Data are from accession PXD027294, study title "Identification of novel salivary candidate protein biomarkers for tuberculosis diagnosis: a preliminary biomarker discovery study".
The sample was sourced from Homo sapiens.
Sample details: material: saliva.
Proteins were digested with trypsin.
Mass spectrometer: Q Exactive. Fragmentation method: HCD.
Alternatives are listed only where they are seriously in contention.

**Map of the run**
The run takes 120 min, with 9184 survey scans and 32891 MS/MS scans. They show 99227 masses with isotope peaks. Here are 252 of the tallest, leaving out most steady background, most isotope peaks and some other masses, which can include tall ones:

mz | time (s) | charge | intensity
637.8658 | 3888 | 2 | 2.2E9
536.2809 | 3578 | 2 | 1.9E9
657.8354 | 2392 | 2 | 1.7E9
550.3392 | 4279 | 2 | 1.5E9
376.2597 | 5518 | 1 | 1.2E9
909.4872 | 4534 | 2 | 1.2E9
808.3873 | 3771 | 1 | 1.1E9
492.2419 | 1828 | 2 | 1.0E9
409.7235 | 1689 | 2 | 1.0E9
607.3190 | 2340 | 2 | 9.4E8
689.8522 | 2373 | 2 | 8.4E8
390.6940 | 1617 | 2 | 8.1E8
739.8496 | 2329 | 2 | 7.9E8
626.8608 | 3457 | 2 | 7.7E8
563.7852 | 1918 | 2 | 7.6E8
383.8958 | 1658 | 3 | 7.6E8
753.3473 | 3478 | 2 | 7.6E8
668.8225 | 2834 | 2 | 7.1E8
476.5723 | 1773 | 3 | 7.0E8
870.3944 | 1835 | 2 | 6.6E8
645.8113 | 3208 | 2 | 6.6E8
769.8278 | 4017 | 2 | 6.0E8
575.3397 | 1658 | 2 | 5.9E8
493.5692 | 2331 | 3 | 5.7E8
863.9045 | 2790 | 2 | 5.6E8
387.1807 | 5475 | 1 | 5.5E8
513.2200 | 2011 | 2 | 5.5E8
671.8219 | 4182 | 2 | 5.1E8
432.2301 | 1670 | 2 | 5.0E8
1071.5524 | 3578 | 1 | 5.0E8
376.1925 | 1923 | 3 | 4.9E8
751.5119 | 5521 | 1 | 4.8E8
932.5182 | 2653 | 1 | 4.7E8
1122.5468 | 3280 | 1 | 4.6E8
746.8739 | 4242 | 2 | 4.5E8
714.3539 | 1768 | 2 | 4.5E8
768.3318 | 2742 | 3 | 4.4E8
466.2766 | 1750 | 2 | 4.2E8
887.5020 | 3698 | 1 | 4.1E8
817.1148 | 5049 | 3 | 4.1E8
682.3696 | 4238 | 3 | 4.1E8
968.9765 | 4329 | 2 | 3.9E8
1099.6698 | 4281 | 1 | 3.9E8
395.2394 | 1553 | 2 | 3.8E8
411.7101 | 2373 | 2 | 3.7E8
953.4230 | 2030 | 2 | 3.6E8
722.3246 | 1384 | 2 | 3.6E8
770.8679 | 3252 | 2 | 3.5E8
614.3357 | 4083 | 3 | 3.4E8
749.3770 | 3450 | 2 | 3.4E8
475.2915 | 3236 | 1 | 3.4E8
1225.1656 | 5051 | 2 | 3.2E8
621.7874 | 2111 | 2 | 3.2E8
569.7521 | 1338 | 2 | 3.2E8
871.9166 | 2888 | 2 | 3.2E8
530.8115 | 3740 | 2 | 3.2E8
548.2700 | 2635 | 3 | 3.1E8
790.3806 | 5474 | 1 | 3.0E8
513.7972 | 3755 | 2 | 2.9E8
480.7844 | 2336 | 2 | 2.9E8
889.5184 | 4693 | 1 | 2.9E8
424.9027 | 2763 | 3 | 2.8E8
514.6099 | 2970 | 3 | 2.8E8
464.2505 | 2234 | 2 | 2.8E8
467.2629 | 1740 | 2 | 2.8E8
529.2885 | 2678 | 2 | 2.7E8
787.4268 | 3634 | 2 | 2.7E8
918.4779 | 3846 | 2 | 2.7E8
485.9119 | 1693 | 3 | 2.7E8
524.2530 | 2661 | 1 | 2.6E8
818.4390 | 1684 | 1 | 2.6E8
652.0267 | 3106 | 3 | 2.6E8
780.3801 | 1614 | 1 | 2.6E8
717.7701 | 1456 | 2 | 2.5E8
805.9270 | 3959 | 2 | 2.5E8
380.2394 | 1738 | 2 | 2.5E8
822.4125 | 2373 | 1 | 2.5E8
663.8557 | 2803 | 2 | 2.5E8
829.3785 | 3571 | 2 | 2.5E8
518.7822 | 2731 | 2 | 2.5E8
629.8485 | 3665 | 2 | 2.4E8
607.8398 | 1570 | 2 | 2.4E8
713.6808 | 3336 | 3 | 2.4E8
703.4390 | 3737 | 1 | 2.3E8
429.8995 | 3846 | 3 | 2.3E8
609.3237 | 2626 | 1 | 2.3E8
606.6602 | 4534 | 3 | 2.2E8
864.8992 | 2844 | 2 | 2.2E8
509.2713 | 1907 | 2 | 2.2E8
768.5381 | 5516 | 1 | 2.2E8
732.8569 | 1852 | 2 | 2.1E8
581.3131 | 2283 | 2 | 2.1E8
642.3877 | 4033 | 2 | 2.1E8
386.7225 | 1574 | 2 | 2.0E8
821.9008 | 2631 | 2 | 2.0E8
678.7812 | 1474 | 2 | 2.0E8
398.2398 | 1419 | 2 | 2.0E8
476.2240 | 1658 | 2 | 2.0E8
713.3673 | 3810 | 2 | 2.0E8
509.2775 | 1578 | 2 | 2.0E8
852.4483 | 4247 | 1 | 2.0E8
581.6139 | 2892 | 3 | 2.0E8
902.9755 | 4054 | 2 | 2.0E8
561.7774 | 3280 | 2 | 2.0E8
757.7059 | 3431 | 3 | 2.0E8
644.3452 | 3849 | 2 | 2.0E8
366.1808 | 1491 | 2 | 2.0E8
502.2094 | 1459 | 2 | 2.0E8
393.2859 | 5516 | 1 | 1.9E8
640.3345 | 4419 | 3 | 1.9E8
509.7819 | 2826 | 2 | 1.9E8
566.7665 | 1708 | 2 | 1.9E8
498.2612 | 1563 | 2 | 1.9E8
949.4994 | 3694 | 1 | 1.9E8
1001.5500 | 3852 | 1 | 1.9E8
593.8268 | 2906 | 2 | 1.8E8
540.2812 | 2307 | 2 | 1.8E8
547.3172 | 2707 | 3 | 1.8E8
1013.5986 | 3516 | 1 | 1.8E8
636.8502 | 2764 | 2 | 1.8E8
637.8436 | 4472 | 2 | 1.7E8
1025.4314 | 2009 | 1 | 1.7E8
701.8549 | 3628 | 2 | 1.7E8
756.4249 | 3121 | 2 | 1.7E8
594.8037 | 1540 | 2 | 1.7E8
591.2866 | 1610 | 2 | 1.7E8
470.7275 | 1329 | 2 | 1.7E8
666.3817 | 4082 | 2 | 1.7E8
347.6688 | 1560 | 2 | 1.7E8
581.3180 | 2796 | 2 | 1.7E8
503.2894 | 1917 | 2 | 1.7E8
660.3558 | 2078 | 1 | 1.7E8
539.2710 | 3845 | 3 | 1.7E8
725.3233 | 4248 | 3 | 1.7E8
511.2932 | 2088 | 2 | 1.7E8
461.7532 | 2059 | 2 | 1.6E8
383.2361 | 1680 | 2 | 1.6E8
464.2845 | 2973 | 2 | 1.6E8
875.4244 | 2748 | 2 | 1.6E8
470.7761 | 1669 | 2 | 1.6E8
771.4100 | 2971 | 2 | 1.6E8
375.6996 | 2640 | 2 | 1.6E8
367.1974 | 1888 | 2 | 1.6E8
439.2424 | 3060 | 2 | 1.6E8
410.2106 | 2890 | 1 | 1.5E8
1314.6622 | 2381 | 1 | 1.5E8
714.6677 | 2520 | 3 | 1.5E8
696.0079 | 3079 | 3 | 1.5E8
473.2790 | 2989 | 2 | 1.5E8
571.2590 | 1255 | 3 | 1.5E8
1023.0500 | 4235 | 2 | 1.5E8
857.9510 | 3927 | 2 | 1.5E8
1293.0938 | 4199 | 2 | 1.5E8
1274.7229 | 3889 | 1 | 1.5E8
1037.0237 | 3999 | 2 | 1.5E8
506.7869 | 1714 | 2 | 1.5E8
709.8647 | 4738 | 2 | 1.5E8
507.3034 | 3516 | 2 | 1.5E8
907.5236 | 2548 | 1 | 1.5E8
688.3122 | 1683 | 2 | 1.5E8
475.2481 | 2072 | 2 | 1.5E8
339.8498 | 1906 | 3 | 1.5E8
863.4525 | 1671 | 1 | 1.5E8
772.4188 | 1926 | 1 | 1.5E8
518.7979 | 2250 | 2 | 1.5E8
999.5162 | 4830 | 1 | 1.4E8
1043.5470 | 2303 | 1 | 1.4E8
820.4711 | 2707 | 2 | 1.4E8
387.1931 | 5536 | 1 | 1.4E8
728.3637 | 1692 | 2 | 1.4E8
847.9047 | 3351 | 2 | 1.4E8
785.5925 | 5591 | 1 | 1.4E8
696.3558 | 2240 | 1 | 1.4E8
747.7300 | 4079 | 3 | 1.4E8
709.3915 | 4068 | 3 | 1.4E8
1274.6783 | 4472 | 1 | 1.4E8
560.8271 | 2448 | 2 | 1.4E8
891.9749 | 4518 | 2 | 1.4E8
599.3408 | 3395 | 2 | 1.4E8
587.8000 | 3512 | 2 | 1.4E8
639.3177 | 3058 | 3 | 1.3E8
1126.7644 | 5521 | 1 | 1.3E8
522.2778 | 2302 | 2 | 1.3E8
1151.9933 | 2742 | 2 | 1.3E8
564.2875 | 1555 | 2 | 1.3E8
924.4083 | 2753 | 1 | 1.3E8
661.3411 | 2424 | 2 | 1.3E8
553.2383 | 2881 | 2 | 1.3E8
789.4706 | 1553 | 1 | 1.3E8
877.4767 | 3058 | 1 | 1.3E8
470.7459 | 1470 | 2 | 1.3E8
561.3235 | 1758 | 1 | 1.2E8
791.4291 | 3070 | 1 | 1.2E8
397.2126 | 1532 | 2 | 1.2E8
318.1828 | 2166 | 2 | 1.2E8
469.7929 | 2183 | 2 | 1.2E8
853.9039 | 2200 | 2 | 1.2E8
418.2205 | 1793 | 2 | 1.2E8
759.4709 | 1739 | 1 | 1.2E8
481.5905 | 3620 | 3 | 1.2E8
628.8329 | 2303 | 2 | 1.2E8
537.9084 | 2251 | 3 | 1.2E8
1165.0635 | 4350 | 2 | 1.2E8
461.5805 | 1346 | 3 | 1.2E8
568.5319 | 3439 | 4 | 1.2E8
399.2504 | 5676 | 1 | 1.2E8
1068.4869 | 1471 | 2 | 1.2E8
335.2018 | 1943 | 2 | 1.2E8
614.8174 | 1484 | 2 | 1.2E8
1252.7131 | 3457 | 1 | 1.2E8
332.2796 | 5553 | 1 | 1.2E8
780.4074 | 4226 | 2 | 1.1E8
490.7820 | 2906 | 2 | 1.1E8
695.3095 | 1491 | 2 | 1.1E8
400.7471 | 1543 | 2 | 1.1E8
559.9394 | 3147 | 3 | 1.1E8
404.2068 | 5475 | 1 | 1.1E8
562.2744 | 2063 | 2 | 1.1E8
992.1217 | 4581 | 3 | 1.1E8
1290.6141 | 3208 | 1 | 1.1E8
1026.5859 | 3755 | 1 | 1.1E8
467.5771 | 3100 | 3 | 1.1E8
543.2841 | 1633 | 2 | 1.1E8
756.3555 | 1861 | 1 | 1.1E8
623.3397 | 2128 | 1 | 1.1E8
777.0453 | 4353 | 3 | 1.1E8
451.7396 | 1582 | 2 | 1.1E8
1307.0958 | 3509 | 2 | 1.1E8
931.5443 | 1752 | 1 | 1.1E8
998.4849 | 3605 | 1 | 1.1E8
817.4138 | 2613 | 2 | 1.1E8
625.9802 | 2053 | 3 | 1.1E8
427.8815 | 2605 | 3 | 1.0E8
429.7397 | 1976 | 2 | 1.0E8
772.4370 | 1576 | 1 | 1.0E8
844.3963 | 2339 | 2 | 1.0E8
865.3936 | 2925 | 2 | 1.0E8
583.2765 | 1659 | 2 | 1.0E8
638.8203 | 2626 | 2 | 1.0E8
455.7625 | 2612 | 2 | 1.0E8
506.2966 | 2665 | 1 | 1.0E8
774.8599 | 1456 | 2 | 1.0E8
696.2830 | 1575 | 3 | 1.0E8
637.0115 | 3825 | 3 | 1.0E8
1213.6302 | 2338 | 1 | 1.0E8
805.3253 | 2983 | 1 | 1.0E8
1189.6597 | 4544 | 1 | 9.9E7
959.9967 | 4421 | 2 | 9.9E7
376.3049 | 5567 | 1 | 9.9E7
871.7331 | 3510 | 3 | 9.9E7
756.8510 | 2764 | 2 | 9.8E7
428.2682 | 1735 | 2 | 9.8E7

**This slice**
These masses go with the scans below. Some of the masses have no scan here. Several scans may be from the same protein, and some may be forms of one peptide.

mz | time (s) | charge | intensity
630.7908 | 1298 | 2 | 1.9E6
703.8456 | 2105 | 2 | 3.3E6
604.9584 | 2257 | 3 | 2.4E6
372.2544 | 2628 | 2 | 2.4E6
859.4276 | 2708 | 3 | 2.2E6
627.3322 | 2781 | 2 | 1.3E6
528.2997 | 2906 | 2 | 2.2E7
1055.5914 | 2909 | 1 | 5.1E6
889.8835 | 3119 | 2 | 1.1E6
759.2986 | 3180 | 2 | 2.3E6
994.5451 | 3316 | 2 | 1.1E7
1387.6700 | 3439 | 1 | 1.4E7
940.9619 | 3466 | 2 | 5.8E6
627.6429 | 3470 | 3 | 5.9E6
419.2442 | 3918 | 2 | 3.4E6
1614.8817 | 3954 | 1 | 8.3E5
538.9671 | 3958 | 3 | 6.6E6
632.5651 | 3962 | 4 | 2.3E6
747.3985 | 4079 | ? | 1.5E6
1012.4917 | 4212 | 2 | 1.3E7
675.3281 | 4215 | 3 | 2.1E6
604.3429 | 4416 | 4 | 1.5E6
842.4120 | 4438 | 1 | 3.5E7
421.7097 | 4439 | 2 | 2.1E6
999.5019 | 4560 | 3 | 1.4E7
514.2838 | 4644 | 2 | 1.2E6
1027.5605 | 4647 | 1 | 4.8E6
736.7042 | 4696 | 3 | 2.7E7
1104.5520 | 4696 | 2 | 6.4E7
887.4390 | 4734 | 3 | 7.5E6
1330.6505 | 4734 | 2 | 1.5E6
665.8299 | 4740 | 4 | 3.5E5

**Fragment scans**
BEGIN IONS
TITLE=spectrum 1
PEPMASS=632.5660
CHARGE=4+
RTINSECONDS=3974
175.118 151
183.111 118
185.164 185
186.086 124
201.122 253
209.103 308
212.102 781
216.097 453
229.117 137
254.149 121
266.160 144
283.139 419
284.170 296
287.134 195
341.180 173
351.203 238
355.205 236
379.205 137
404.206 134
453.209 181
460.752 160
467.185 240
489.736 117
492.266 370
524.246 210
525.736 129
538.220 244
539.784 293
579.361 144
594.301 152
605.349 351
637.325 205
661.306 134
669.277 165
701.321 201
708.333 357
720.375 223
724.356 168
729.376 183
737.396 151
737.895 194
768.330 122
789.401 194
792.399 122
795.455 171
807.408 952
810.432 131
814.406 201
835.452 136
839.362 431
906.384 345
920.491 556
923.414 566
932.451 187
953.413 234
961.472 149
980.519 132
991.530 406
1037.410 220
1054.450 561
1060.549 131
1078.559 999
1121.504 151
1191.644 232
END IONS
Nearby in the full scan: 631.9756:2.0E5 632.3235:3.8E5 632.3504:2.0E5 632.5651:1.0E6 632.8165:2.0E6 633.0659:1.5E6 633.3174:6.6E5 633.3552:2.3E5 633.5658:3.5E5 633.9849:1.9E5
Shortlist: {"TNAVAHVDDMPNALSALSDLHAHK": "99%"}
Ions assigned:
183.111	internal LS-18
186.086	internal NA
201.122	internal LS
209.103	internal AH
212.102	internal PN
216.097	b2
229.117	internal DL
266.160	y2-18
283.139	internal PNA
284.170	y2
287.134	b3
355.205	y3
379.205	internal AVAH
404.206	y7^2
453.209	b9-18^2
460.752	y8^2
467.185	internal HVDD
492.266	y4
539.784	y10^2
594.301	b6
605.349	y5
720.375	y6
737.396	y14^2
737.895	y14^2+i
789.401	y7-18
807.408	y7
906.384	b9-17
920.491	y8
923.414	b9
991.530	y9
1054.450	b10
1060.549	y10-18
1078.559	y10
1191.644	y11

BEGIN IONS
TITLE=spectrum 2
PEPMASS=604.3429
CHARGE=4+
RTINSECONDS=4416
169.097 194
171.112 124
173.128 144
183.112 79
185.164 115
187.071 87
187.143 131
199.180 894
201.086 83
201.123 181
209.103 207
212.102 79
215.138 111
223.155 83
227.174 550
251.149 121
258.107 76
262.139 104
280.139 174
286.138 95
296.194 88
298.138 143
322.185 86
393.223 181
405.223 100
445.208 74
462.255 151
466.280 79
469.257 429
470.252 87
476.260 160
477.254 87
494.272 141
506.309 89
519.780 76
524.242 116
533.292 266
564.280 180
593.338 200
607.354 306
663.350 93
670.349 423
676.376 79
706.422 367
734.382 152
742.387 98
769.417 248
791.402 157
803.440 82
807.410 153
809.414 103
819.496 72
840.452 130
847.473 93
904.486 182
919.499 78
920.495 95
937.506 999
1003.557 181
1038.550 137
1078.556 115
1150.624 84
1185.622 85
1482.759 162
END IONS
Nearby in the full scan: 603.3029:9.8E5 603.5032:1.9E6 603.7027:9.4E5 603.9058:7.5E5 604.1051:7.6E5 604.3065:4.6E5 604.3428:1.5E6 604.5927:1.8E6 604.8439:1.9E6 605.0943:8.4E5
Shortlist: {"LLVTLAAHLPAEFTPAVHASLDK": "99%"}
Ions assigned:
169.097	internal PA
171.112	internal AV
173.128	internal VT-28
183.112	internal VT-18
187.143	internal TL-28
199.180	a2
201.086	internal AE
201.123	internal VT
209.103	internal AH
215.138	internal TL
223.155	internal HL-28
227.174	b2
251.149	internal HL
262.139	y2
280.139	internal AAH
298.138	internal PAE
322.185	internal AHL
393.223	internal LAAH
405.223	internal PAVH
445.208	internal PAEF
462.255	y4
469.257	y9^2
476.260	internal PAVHA
519.780	y10^2
533.292	y5
663.350	y19^3
670.349	y6
769.417	y7
819.496	b8
840.452	y8
919.499	y9-18
937.506	y9
1038.550	y10
1185.622	y11
1482.759	y14

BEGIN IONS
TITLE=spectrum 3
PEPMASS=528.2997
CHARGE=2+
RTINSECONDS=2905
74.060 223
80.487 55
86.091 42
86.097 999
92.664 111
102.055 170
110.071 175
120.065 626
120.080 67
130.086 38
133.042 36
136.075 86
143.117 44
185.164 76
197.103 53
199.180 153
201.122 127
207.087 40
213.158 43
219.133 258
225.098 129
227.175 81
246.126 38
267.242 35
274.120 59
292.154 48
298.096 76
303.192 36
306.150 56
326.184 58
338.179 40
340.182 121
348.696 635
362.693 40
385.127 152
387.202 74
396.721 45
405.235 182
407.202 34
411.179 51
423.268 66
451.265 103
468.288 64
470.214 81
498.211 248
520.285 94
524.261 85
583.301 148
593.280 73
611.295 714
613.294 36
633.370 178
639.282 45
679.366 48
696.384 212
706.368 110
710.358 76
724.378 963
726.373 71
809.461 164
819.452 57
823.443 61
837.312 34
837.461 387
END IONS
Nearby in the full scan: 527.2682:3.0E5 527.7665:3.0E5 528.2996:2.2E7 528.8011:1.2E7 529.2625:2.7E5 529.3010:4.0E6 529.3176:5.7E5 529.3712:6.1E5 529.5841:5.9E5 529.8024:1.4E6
Shortlist: {"LLSHC(+57.02)LLVT": "99%"}
Ions assigned:
74.060	immonium T
86.097	immonium L/I
102.055	y1-18
110.071	immonium H
120.065	y1
133.042	immonium C(cam)
185.164	internal LV-28
197.103	internal SH-28
199.180	a2
201.122	y2-18
207.087	internal SH-18
213.158	internal LV
219.133	y2
225.098	internal SH
227.175	b2
246.126	internal C(+57.02)L-28
274.120	internal C(+57.02)L
298.096	internal HC(+57.02)
306.150	b5^2
338.179	internal LSH
362.693	b6^2
385.127	internal SHC(+57.02)
387.202	internal C(+57.02)LL
411.179	internal HC(+57.02)L
423.268	a4
451.265	b4
498.211	internal LSHC(+57.02)
524.261	internal HC(+57.02)LL
583.301	a5
593.280	b5-18
611.295	b5
696.384	a6
706.368	b6-18
724.378	b6
819.452	b7-18
837.461	b7

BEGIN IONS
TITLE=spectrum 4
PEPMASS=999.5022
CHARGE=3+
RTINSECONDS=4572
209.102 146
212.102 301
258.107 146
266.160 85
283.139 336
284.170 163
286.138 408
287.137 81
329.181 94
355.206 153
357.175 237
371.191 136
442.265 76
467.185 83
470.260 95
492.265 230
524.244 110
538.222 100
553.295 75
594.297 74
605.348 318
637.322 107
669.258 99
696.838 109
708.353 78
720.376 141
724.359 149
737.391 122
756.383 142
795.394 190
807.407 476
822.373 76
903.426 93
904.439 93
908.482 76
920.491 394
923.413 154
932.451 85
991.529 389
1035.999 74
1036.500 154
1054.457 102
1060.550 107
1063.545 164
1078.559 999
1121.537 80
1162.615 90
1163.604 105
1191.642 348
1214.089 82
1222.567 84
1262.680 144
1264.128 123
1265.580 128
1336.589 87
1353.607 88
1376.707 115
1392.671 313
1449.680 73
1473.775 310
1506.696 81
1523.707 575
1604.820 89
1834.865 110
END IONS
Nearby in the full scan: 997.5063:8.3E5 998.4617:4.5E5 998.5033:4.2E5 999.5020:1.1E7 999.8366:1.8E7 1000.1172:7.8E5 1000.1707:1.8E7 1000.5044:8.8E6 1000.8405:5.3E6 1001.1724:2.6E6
Against scan 1, the neutral mass is about 469.25 Da heavier. The peaks in common include scan 1's y5, y6, y7, y8, y9, y10, y11 and y14^2. Moved by the same mass: that scan's b3 to 756.383 (b8 here), b6 to 1063.545 (b11 here), b9 to 1392.671 (b14 here), b10 to 1523.707 (b15 here).
Shortlist: {"VADALTNAVAHVDDMPNALSALSDLHAHK": "99%"}
Ions assigned:
209.102	internal AH
212.102	internal PN
258.107	internal ADA
266.160	y2-18
283.139	internal PNA
284.170	y2
286.138	b3
329.181	a4
355.206	y3
357.175	b4
371.191	internal ADAL
442.265	a5
467.185	internal HVDD
470.260	b5
492.265	y4
553.295	b6-18
605.348	y5
696.838	b14^2
720.376	y6
737.391	y14^2
756.383	b8
807.407	y7
903.426	b18^2
908.482	b10-18
920.491	y8
991.529	y9
1035.999	y19^2
1036.500	y19^2+i
1060.550	y10-18
1063.545	b11
1078.559	y10
1162.615	b12
1191.642	y11
1262.680	y12
1392.671	b14
1473.775	y14
1523.707	b15
1604.820	y15
1834.865	y17

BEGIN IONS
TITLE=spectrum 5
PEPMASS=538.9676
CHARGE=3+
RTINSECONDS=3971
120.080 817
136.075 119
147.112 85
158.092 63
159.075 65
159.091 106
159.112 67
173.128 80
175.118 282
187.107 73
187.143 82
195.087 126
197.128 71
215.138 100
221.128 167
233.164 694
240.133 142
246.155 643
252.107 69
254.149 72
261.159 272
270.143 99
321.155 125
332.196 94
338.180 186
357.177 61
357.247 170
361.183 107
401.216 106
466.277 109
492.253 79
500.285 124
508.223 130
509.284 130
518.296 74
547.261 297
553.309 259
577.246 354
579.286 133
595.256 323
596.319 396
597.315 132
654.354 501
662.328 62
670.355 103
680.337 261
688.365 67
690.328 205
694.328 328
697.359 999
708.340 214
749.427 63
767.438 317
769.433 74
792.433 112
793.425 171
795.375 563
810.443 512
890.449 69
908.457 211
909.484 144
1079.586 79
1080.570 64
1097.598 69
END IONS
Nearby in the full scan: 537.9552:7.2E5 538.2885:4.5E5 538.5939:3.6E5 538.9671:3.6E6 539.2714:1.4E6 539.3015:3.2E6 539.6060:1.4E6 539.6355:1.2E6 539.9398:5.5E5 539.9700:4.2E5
Shortlist: {"FLASVSTVLTSK(+43.01)YR": "90%"}
Ions assigned:
120.080	immonium F
136.075	immonium Y
158.092	y1-17
159.075	internal AS
159.112	internal SV-28
175.118	y1
187.107	internal SV
187.143	internal LT-28
197.128	internal LT-18
215.138	internal LT
233.164	a2
261.159	b2
321.155	y2-17
332.196	b3
338.180	y2
401.216	b4-18
492.253	y3-17
500.285	b5-18
509.284	y3
518.296	b5
579.286	y4-17
596.319	y4
680.337	y5-17
688.365	b7-18
697.359	y5
792.433	y6-18
793.425	y6-17
810.443	y6
1079.586	y9-18
1080.570	y9-17
1097.598	y9

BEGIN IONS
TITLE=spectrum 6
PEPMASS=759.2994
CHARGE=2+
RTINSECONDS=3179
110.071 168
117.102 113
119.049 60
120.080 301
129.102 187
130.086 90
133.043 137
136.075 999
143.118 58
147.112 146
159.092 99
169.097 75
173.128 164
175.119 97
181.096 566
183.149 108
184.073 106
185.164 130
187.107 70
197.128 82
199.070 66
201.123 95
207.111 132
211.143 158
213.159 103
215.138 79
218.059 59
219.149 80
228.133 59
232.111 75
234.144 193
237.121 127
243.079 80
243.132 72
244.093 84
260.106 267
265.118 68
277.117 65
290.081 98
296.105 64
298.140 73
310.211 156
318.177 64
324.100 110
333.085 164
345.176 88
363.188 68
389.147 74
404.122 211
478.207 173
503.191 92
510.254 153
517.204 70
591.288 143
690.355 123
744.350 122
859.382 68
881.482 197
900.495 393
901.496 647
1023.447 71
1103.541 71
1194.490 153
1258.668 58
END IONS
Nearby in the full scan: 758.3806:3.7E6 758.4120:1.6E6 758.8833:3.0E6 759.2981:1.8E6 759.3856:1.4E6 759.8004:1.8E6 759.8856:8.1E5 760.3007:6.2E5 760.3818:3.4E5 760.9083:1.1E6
Shortlist: {"YC(+57.02)GDYDSFFESK": "99%"}
Ions assigned:
120.080	immonium F
129.102	y1-18
130.086	y1-17
133.043	immonium C(cam)
136.075	immonium Y
147.112	y1
234.144	y2
296.105	a2
324.100	b2
333.085	internal C(+57.02)GD
345.176	y3-18
363.188	y3
510.254	y4
744.350	y6
859.382	y7
1194.490	y10

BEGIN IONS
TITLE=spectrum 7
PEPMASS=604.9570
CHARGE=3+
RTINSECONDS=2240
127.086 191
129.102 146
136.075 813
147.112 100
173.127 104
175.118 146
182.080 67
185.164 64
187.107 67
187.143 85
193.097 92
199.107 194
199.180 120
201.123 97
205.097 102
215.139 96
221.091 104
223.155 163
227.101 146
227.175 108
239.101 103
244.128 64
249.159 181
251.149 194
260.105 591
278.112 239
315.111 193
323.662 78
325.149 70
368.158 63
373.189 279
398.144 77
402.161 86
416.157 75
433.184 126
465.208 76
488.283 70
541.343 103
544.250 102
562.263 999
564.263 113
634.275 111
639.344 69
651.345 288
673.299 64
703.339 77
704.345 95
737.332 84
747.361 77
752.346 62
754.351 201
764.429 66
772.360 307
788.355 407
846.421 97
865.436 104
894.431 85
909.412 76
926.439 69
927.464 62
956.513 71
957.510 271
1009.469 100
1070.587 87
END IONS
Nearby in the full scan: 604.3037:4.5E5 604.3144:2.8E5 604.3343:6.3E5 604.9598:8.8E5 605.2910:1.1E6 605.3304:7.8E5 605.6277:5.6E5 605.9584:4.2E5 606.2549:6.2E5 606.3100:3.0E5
Shortlist: {"IPEPGC(+57.02)TK(+43.01)VPEPGC(+57.02)TK": "35%", "other": "65%"}
Ions assigned:
129.102	y1-18
147.112	y1
315.111	internal PGC(+57.02)
416.157	internal PGC(+57.02)T
433.184	internal C(+57.02)TK(+43.01)
465.208	y4
544.250	y5-18
562.263	y5
673.299	y6-18
703.339	b13^2
737.332	y13^2
788.355	y7
909.412	b8-17
926.439	b8

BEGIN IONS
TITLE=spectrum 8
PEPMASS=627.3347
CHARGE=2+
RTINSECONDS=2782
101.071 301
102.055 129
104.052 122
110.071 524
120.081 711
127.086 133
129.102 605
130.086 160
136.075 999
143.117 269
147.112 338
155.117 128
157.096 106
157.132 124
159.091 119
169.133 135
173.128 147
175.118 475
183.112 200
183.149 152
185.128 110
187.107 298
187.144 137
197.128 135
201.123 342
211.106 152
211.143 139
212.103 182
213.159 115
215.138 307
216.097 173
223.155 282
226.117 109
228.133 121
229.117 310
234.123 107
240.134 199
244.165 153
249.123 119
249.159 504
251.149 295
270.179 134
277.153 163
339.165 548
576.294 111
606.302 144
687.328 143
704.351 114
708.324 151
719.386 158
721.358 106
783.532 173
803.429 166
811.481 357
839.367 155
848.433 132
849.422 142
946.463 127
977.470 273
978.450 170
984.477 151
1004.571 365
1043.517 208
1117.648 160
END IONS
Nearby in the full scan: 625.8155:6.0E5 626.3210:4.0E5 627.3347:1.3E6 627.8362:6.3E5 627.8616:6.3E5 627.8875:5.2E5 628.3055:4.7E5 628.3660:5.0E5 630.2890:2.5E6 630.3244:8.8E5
Shortlist: {"PLPPQIFNGDR": "80%", "other": "20%"}
Ions assigned:
101.071	immonium Q
120.081	immonium F
175.118	y1
183.149	a2
211.143	b2
721.358	y6
849.422	y7
946.463	y8
1043.517	y9

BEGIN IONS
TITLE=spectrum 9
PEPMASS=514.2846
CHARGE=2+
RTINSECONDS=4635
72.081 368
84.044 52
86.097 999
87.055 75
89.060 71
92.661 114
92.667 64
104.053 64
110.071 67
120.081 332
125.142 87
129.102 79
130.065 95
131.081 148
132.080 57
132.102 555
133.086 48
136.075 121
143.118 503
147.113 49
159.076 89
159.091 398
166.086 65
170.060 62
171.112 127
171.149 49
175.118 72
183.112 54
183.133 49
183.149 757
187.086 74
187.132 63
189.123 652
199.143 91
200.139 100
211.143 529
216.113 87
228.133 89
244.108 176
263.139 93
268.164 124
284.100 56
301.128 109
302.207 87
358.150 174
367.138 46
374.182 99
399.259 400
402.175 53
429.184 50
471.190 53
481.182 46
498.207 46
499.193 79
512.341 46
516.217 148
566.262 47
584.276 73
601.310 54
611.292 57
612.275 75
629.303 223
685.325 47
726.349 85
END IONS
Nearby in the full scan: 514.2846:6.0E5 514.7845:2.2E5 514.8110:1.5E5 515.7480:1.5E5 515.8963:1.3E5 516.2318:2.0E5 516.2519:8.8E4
Shortlist: {"SAGWNIPIGL": "99%"}
Ions assigned:
86.097	immonium L/I
87.055	immonium N
131.081	a2
132.102	y1
159.076	b2
159.091	immonium W
171.112	y2-18
183.149	internal IP-28
189.123	y2
200.139	internal NI-28
211.143	internal IP
216.113	internal GW-28
228.133	internal NI
244.108	internal GW
268.164	internal PIG
301.128	internal WN
302.207	y3
358.150	internal GWN
374.182	a4
399.259	y4
402.175	b4
429.184	internal AGWN
498.207	b5-18
499.193	b5-17
512.341	y5
516.217	b5
601.310	a6
611.292	b6-18
612.275	b6-17
629.303	b6
726.349	b7

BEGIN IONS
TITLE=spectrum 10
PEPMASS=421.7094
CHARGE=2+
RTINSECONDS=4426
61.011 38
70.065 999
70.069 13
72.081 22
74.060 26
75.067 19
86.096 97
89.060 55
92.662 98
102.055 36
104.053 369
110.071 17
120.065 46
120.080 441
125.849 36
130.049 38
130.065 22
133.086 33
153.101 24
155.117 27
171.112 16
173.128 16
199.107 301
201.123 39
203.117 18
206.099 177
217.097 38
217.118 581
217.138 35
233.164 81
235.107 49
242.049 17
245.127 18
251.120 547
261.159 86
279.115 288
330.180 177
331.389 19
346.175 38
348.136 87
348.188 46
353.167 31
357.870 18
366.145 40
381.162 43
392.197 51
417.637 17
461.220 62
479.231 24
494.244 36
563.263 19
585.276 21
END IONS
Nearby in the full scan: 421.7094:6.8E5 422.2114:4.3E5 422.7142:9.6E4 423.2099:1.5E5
Shortlist: {"MFLSFPT": "95%"}
Ions assigned:
70.065	immonium P
74.060	immonium T
86.096	immonium L/I
102.055	y1-18
104.053	immonium M
120.065	y1
120.080	immonium F
173.128	internal LS-28
199.107	y2-18
201.123	internal LS
217.097	internal SF-18
217.118	y2
233.164	internal FL-28
235.107	internal SF
245.127	internal FP
251.120	a2
261.159	internal FL
279.115	b2
330.180	internal FLS-18
346.175	y3-18
348.188	internal FLS
392.197	b3
461.220	b4-18
479.231	b4

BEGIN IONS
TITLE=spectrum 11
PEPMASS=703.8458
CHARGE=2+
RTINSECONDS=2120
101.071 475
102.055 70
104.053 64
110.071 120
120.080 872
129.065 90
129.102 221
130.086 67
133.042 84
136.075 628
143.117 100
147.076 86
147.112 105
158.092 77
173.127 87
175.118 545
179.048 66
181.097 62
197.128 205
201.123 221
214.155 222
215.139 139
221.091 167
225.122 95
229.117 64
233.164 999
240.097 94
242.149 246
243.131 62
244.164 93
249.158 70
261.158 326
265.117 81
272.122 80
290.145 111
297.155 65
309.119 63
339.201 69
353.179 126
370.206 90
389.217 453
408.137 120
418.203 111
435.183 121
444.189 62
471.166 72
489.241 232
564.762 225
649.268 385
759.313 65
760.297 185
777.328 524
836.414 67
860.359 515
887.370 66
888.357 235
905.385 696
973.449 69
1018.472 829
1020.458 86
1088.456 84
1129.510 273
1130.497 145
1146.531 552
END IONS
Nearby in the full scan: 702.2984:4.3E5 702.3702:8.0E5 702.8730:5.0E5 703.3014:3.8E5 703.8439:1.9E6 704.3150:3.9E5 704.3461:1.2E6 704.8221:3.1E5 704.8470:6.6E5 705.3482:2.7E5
Shortlist: {"FIQLQQC(+57.02)AQDR": "99%"}
Ions assigned:
101.071	immonium Q
120.080	immonium F
133.042	immonium C(cam)
158.092	y1-17
175.118	y1
214.155	internal IQ-28
233.164	a2
242.149	internal IQ
261.158	b2
290.145	y2
370.206	internal QLQ
389.217	b3
418.203	y3
444.189	y7-18^2
489.241	y4
564.762	y9-18^2
649.268	y5
759.313	y6-18
760.297	y6-17
777.328	y6
887.370	y7-18
888.357	y7-17
905.385	y7
1018.472	y8
1129.510	y9-17
1146.531	y9

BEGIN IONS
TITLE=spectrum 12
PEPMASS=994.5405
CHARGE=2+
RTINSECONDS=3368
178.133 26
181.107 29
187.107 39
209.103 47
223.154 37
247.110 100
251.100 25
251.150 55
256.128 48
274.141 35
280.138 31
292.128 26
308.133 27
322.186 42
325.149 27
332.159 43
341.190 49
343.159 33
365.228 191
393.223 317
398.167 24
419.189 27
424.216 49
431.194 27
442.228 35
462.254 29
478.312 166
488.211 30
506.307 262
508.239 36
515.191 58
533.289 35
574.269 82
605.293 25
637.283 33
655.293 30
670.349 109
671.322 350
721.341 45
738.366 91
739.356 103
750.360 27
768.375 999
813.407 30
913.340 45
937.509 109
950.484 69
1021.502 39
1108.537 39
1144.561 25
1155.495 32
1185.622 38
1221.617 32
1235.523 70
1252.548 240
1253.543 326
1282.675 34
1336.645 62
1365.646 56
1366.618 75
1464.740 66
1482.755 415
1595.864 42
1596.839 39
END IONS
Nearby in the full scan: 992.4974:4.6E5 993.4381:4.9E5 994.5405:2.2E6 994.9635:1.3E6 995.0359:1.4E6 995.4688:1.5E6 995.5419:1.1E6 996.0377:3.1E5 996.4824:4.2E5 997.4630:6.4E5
Compared with scan 2, the neutral mass is about 426.28 Da lighter. Recurring here: scan 2's y4, y5, y6, y9, y11 and y14. Moved by the same mass: that scan's b8 to 393.223 (b4 here).
Shortlist: {"LAAHLPAEFTPAVHASLDK": "80%", "other": "20%"}
Ions assigned:
280.138	internal AAH
322.186	internal AHL
365.228	a4
393.223	b4
462.254	y4
478.312	a5
506.307	b5
533.289	y5
670.349	y6
937.509	y9
1185.622	y11
1464.740	y14-18
1482.755	y14

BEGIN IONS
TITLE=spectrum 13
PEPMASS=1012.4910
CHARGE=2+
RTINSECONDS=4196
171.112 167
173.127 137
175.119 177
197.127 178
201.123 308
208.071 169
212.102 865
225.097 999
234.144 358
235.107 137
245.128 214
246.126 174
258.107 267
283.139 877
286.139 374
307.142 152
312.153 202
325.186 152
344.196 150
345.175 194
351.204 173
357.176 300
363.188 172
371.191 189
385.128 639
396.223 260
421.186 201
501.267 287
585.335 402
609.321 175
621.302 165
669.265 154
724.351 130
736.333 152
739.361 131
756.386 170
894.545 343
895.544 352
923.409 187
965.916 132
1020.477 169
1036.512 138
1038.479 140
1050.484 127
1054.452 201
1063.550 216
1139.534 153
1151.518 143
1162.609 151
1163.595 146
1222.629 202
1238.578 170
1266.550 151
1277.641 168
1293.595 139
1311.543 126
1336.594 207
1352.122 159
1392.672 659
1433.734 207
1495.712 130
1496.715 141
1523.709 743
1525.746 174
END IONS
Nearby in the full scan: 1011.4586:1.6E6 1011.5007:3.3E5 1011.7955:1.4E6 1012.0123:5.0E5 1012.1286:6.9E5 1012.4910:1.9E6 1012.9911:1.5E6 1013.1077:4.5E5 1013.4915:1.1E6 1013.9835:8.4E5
Relative to scan 4, this peptide measures about 972.52 Da lighter. Recurring here: scan 4's b3, b4, b8, b11, b12, b14 and b15. Shifted by that mass: scan 4's y14 to 501.267 (y5 here).
Shortlist: {"VADALTNAVAHVDDMPNALS": "90%"}
Ions assigned:
171.112	b2
201.123	y2-18
258.107	internal ADA
283.139	internal PNA
286.139	b3
357.176	b4
371.191	internal ADAL
396.223	internal PNAL
501.267	y5
739.361	b8-17
756.386	b8
1063.550	b11
1151.518	y11-18
1162.609	b12
1277.641	b13
1392.672	b14
1495.712	a15
1496.715	a15+i
1523.709	b15

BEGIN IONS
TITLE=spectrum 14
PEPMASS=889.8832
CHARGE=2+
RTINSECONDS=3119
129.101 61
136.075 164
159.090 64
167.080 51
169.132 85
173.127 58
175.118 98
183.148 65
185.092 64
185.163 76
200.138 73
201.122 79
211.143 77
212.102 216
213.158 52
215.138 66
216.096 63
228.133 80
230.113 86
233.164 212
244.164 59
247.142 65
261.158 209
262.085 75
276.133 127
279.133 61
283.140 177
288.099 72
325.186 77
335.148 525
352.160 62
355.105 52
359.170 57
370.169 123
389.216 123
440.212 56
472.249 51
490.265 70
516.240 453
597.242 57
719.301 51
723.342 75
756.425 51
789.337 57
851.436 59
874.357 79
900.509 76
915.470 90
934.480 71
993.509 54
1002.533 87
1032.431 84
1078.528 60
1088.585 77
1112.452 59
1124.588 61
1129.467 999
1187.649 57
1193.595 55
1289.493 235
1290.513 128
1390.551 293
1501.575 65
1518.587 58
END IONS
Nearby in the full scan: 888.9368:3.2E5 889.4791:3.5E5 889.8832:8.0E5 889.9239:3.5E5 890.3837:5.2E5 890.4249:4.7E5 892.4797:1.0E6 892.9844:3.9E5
Shortlist: {"IFQTC(+57.02)PSANYFDC(+57.02)R": "99%"}
Ions assigned:
136.075	immonium Y
167.080	internal PS-18
175.118	y1
185.092	internal PS
212.102	internal QT-18
230.113	internal QT
233.164	a2
261.158	b2
262.085	internal TC(+57.02)
276.133	internal FQ
335.148	y2
370.169	internal PSAN
389.216	b3
472.249	b4-18
490.265	b4
597.242	y4
874.357	y6
1032.431	y8
1112.452	y9-17
1129.467	y9
1289.493	y10
1390.551	y11
1501.575	y12-17
1518.587	y12

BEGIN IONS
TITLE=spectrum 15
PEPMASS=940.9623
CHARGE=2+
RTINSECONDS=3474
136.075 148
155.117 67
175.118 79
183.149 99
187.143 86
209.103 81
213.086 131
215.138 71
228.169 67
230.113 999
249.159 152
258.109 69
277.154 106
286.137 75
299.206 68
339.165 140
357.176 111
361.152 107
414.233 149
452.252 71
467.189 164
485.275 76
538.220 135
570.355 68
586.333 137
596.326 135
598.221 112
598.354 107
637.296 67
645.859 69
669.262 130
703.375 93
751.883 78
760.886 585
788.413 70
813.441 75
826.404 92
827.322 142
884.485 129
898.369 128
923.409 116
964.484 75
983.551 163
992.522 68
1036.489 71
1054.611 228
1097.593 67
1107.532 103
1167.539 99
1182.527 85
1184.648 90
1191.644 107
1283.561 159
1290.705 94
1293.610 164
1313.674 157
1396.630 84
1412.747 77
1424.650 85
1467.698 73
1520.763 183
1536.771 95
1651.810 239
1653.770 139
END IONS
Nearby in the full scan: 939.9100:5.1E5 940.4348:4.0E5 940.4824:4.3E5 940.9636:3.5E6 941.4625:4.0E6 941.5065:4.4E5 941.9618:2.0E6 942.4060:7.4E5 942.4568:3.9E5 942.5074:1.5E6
Shortlist: {"KVADALTNAVAHVDDMPN": "99%"}
Ions assigned:
187.143	internal LT-28
209.103	internal AH
213.086	y2-17
215.138	internal LT
228.169	b2
230.113	y2
258.109	internal ADA
286.137	internal VAD
299.206	b3
357.176	internal VADA
361.152	y3
414.233	b4
467.189	internal HVDD
485.275	b5
570.355	a6
596.326	b12^2
598.354	b6
645.859	b13^2
703.375	b14^2
751.883	b15-18^2
760.886	b15^2
813.441	b8
826.404	b16^2
827.322	y7
884.485	b9
898.369	y8
983.551	b10
1182.527	y11
1191.644	b12
1283.561	y12
1290.705	b13
1396.630	y13
1467.698	y14
1520.763	b15
1651.810	b16
1653.770	y16

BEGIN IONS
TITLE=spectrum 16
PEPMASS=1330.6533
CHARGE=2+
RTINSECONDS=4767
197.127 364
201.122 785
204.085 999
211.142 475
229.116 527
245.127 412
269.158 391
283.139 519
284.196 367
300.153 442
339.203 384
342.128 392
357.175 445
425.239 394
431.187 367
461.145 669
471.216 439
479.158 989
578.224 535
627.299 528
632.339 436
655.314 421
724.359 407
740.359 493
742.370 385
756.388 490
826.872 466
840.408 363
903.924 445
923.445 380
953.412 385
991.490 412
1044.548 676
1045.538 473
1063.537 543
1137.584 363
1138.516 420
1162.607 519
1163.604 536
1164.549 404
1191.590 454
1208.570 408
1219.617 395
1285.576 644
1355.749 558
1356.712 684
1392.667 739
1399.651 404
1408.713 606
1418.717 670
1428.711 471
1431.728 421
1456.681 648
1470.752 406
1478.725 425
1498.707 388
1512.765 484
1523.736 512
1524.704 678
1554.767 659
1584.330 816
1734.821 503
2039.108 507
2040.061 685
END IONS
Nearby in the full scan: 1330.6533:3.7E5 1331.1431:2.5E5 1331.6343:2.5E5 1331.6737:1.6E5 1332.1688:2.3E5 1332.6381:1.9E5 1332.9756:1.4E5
Compared with scan 4, the neutral mass is about 336.19 Da lighter. Shared peaks include scan 4's b4, b8, b11, b12, b14 and b15. Moved by the same mass: that scan's y5 to 269.158 (y2 here), y7 to 471.216 (y4 here), y10 to 742.370 (y7 here), y14 to 1137.584 (y11 here).
Shortlist: {"VADALTNAVAHVDDMPNALSALSDLH": "90%"}
Ions assigned:
269.158	y2
283.139	internal PNA
300.153	internal DAL
357.175	b4
471.216	y4
724.359	y7-18
742.370	y7
756.388	b8
1045.538	b11-18
1063.537	b11
1137.584	y11
1162.607	b12
1163.604	b12+i
1392.667	b14
1498.707	y14
1523.736	b15
1734.821	b17

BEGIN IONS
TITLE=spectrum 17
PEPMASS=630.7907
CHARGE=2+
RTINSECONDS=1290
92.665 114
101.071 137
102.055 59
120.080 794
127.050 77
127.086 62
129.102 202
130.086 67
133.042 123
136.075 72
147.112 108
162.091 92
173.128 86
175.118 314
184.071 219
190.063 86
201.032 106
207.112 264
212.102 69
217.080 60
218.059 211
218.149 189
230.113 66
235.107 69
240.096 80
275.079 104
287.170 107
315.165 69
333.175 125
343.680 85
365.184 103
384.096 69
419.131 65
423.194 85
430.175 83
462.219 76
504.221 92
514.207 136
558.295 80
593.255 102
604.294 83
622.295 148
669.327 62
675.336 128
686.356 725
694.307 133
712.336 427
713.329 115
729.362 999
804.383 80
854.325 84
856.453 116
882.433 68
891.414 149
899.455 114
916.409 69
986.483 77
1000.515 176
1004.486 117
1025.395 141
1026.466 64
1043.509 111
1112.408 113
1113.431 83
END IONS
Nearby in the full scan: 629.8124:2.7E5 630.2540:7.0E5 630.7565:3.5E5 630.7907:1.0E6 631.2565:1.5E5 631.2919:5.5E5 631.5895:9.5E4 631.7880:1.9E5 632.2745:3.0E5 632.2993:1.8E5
Shortlist: {"GC(+57.02)GSGLPGK(+43.01)NDR": "85%", "other": "15%"}
Ions assigned:
133.042	immonium C(cam)
175.118	y1
190.063	a2
218.059	b2
275.079	b3
315.165	internal GSGL
365.184	y6^2
419.131	b5
514.207	b6-18
712.336	y6-17
729.362	y6
882.433	y8-17
899.455	y8
986.483	y9
1043.509	y10

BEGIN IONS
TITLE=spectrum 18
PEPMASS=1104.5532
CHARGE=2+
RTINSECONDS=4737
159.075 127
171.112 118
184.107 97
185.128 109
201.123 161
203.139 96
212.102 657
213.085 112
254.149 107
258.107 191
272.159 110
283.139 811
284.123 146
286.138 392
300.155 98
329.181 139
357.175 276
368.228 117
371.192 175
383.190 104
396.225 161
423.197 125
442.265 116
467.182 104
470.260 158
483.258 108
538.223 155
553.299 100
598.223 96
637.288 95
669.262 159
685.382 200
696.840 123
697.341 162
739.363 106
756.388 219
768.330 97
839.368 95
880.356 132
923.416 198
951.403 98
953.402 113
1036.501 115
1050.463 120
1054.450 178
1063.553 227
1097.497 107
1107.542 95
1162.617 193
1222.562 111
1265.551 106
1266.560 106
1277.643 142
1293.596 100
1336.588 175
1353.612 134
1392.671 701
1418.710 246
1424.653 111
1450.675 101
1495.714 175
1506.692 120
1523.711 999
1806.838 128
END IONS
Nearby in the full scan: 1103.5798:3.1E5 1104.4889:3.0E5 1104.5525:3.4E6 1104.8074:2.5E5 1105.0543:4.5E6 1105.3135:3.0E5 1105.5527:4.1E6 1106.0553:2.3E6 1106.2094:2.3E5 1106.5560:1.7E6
Against scan 13, this peptide measures about 184.12 Da heavier. The peaks in common include that scan's b3, b4, b8, b11, b12, b13, b14 and b15. Shifted by that mass: that scan's y5 to 685.382 (y7 here).
Shortlist: {"VADALTNAVAHVDDMPNALSAL": "99%"}
Ions assigned:
171.112	b2
185.128	y2-18
203.139	y2
258.107	internal ADA
272.159	y3-18
283.139	internal PNA
286.138	b3
300.155	internal DAL
329.181	a4
357.175	b4
371.192	internal ADAL
396.225	internal PNAL
423.197	internal AHVD
442.265	a5
470.260	b5
483.258	internal PNALS
553.299	b6-18
685.382	y7
696.840	b14^2
697.341	b14^2+i
739.363	b8-17
756.388	b8
1063.553	b11
1162.617	b12
1277.643	b13
1392.671	b14
1495.714	a15
1506.692	b15-17
1523.711	b15

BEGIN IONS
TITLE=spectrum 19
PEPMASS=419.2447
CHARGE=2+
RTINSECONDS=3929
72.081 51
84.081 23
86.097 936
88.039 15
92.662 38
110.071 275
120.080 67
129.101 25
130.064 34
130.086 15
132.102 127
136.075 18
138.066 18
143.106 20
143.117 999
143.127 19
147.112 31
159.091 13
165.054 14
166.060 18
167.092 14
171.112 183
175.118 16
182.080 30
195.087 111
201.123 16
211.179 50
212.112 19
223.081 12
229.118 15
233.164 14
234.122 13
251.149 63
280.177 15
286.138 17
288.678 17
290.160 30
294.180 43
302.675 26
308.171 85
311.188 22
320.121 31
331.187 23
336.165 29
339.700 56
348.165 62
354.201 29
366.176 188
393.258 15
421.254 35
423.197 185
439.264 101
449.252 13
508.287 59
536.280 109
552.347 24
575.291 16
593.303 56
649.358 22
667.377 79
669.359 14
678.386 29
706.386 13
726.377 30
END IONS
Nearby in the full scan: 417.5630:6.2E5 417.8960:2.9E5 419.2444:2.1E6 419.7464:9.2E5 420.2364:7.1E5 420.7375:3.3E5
Shortlist: {"GLDLHGLL": "99%"}
Ions assigned:
86.097	immonium L/I
88.039	immonium D
110.071	immonium H
132.102	y1
143.117	a2
167.092	internal HG-28
171.112	b2
195.087	internal HG
201.123	internal LD-28
229.118	internal LD
251.149	internal LH
286.138	b3
308.171	internal LHG
366.176	internal DLH
421.254	y4-18
423.197	internal DLHG
439.264	y4
508.287	a5
536.280	b5
552.347	y5
575.291	b6-18
593.303	b6
649.358	y6-18
667.377	y6
678.386	a7
706.386	b7

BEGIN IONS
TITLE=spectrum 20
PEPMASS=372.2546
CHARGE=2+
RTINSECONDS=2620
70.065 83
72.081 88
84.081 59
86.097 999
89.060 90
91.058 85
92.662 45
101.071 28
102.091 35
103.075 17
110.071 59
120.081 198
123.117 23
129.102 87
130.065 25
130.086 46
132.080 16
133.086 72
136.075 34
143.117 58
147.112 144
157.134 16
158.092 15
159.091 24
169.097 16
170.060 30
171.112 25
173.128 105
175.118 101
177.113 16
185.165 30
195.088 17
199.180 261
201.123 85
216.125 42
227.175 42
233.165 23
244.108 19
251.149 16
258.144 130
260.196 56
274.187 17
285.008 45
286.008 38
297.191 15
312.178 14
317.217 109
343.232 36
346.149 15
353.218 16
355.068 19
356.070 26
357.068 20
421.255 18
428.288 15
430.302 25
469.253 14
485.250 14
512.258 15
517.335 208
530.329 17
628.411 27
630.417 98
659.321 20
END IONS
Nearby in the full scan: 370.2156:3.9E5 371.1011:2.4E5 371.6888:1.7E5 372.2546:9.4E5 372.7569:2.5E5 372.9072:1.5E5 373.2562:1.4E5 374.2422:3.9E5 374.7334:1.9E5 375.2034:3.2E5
Shortlist: {"LLSLGLK": "50%", "ILSIGLK": "50%"}
Ions assigned (first sequence):
84.081	immonium K-17
86.097	immonium L/I
129.102	y1-18
130.086	y1-17
143.117	internal LG-28
147.112	y1
171.112	internal LG
173.128	internal LS-28
199.180	a2
201.123	internal LS
227.175	b2
258.144	internal SLG
260.196	y2
317.217	y3
430.302	y4
517.335	y5
630.417	y6

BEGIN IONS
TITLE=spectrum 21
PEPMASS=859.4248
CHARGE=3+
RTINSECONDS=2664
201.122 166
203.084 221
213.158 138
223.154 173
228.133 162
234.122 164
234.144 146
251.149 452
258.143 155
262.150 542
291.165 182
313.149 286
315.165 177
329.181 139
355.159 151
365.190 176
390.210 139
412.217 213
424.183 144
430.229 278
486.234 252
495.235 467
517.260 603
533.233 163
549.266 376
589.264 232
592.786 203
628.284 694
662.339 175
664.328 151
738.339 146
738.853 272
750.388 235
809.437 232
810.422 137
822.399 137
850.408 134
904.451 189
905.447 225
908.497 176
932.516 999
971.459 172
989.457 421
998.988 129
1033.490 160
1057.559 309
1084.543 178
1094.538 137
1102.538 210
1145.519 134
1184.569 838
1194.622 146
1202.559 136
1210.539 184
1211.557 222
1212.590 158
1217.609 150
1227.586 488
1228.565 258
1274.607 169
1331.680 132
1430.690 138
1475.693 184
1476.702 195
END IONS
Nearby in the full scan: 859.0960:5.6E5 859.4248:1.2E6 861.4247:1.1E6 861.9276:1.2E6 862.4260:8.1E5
Shortlist: no reliable match

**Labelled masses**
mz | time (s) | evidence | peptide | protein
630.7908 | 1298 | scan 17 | GC(+57.02)GSGLPGK(+43.01)NDR | LYPD3
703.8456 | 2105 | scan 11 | FIQLQQC(+57.02)AQDR | LYPD3
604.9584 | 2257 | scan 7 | IPEPGC(+57.02)TK(+43.01)VPEPGC(+57.02)TK (only a guess) | SPRR3, if the peptide is right
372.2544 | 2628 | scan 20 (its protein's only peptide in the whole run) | LLSLGLK (I or L uncertain) | PPFIA1 (or a close relative) (rests on one peptide)
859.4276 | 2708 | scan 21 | not assigned | -
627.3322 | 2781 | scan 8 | PLPPQIFNGDR (uncertain) | SH3BGRL2, if the peptide is right
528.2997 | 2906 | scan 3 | LLSHC(+57.02)LLVT | HBA1 (or a close relative)
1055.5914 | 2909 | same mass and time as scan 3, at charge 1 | LLSHC(+57.02)LLVT | HBA1 (or a close relative)
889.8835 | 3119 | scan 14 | IFQTC(+57.02)PSANYFDC(+57.02)R | PSMA1
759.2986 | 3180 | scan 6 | YC(+57.02)GDYDSFFESK | SH3BGRL2
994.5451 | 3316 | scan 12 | LAAHLPAEFTPAVHASLDK (uncertain) | HBA1 (or a close relative), if the peptide is right
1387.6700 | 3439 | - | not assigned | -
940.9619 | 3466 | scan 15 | KVADALTNAVAHVDDMPN | HBA1 (or a close relative)
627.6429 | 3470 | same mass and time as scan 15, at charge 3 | KVADALTNAVAHVDDMPN | HBA1 (or a close relative)
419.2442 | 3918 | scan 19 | GLDLHGLL | LYPD3
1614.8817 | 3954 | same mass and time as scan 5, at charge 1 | FLASVSTVLTSK(+43.01)YR | HBA1 (or a close relative)
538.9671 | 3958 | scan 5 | FLASVSTVLTSK(+43.01)YR | HBA1 (or a close relative)
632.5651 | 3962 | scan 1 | TNAVAHVDDMPNALSALSDLHAHK | HBA1 (or a close relative)
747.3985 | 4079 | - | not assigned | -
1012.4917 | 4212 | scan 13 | VADALTNAVAHVDDMPNALS | HBA1 (or a close relative)
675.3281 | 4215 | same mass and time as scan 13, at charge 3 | VADALTNAVAHVDDMPNALS | HBA1 (or a close relative)
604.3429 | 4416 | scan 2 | LLVTLAAHLPAEFTPAVHASLDK | HBA1 (or a close relative)
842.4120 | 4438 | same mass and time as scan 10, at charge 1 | MFLSFPT | HBA1 (or a close relative)
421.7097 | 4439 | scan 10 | MFLSFPT | HBA1 (or a close relative)
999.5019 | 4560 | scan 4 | VADALTNAVAHVDDMPNALSALSDLHAHK | HBA1 (or a close relative)
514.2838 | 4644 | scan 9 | SAGWNIPIGL | TF
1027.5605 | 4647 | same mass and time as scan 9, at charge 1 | SAGWNIPIGL | TF
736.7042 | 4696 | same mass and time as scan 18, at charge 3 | VADALTNAVAHVDDMPNALSAL | HBA1 (or a close relative)
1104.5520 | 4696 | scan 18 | VADALTNAVAHVDDMPNALSAL | HBA1 (or a close relative)
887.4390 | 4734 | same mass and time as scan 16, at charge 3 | VADALTNAVAHVDDMPNALSALSDLH | HBA1 (or a close relative)
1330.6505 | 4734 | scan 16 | VADALTNAVAHVDDMPNALSALSDLH | HBA1 (or a close relative)
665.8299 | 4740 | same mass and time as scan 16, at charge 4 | VADALTNAVAHVDDMPNALSALSDLH | HBA1 (or a close relative)

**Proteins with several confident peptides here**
- Scans 1, 2, 3, 4, 5, 10, 13, 15, 16 and 18: 10 peptides of Hemoglobin subunit alpha (HBA1, P69905). These scans cover residues 33-39, 62-91 and 101-142 of its 142 residues. 1 of the peptides could also come from a close relative. Scan 12 may belong here too.
- Scans 11, 17 and 19: 3 peptides of Ly6/PLAUR domain-containing protein 3 (LYPD3, O95274). These scans cover residues 81-100 and 102-112 of its 346 residues.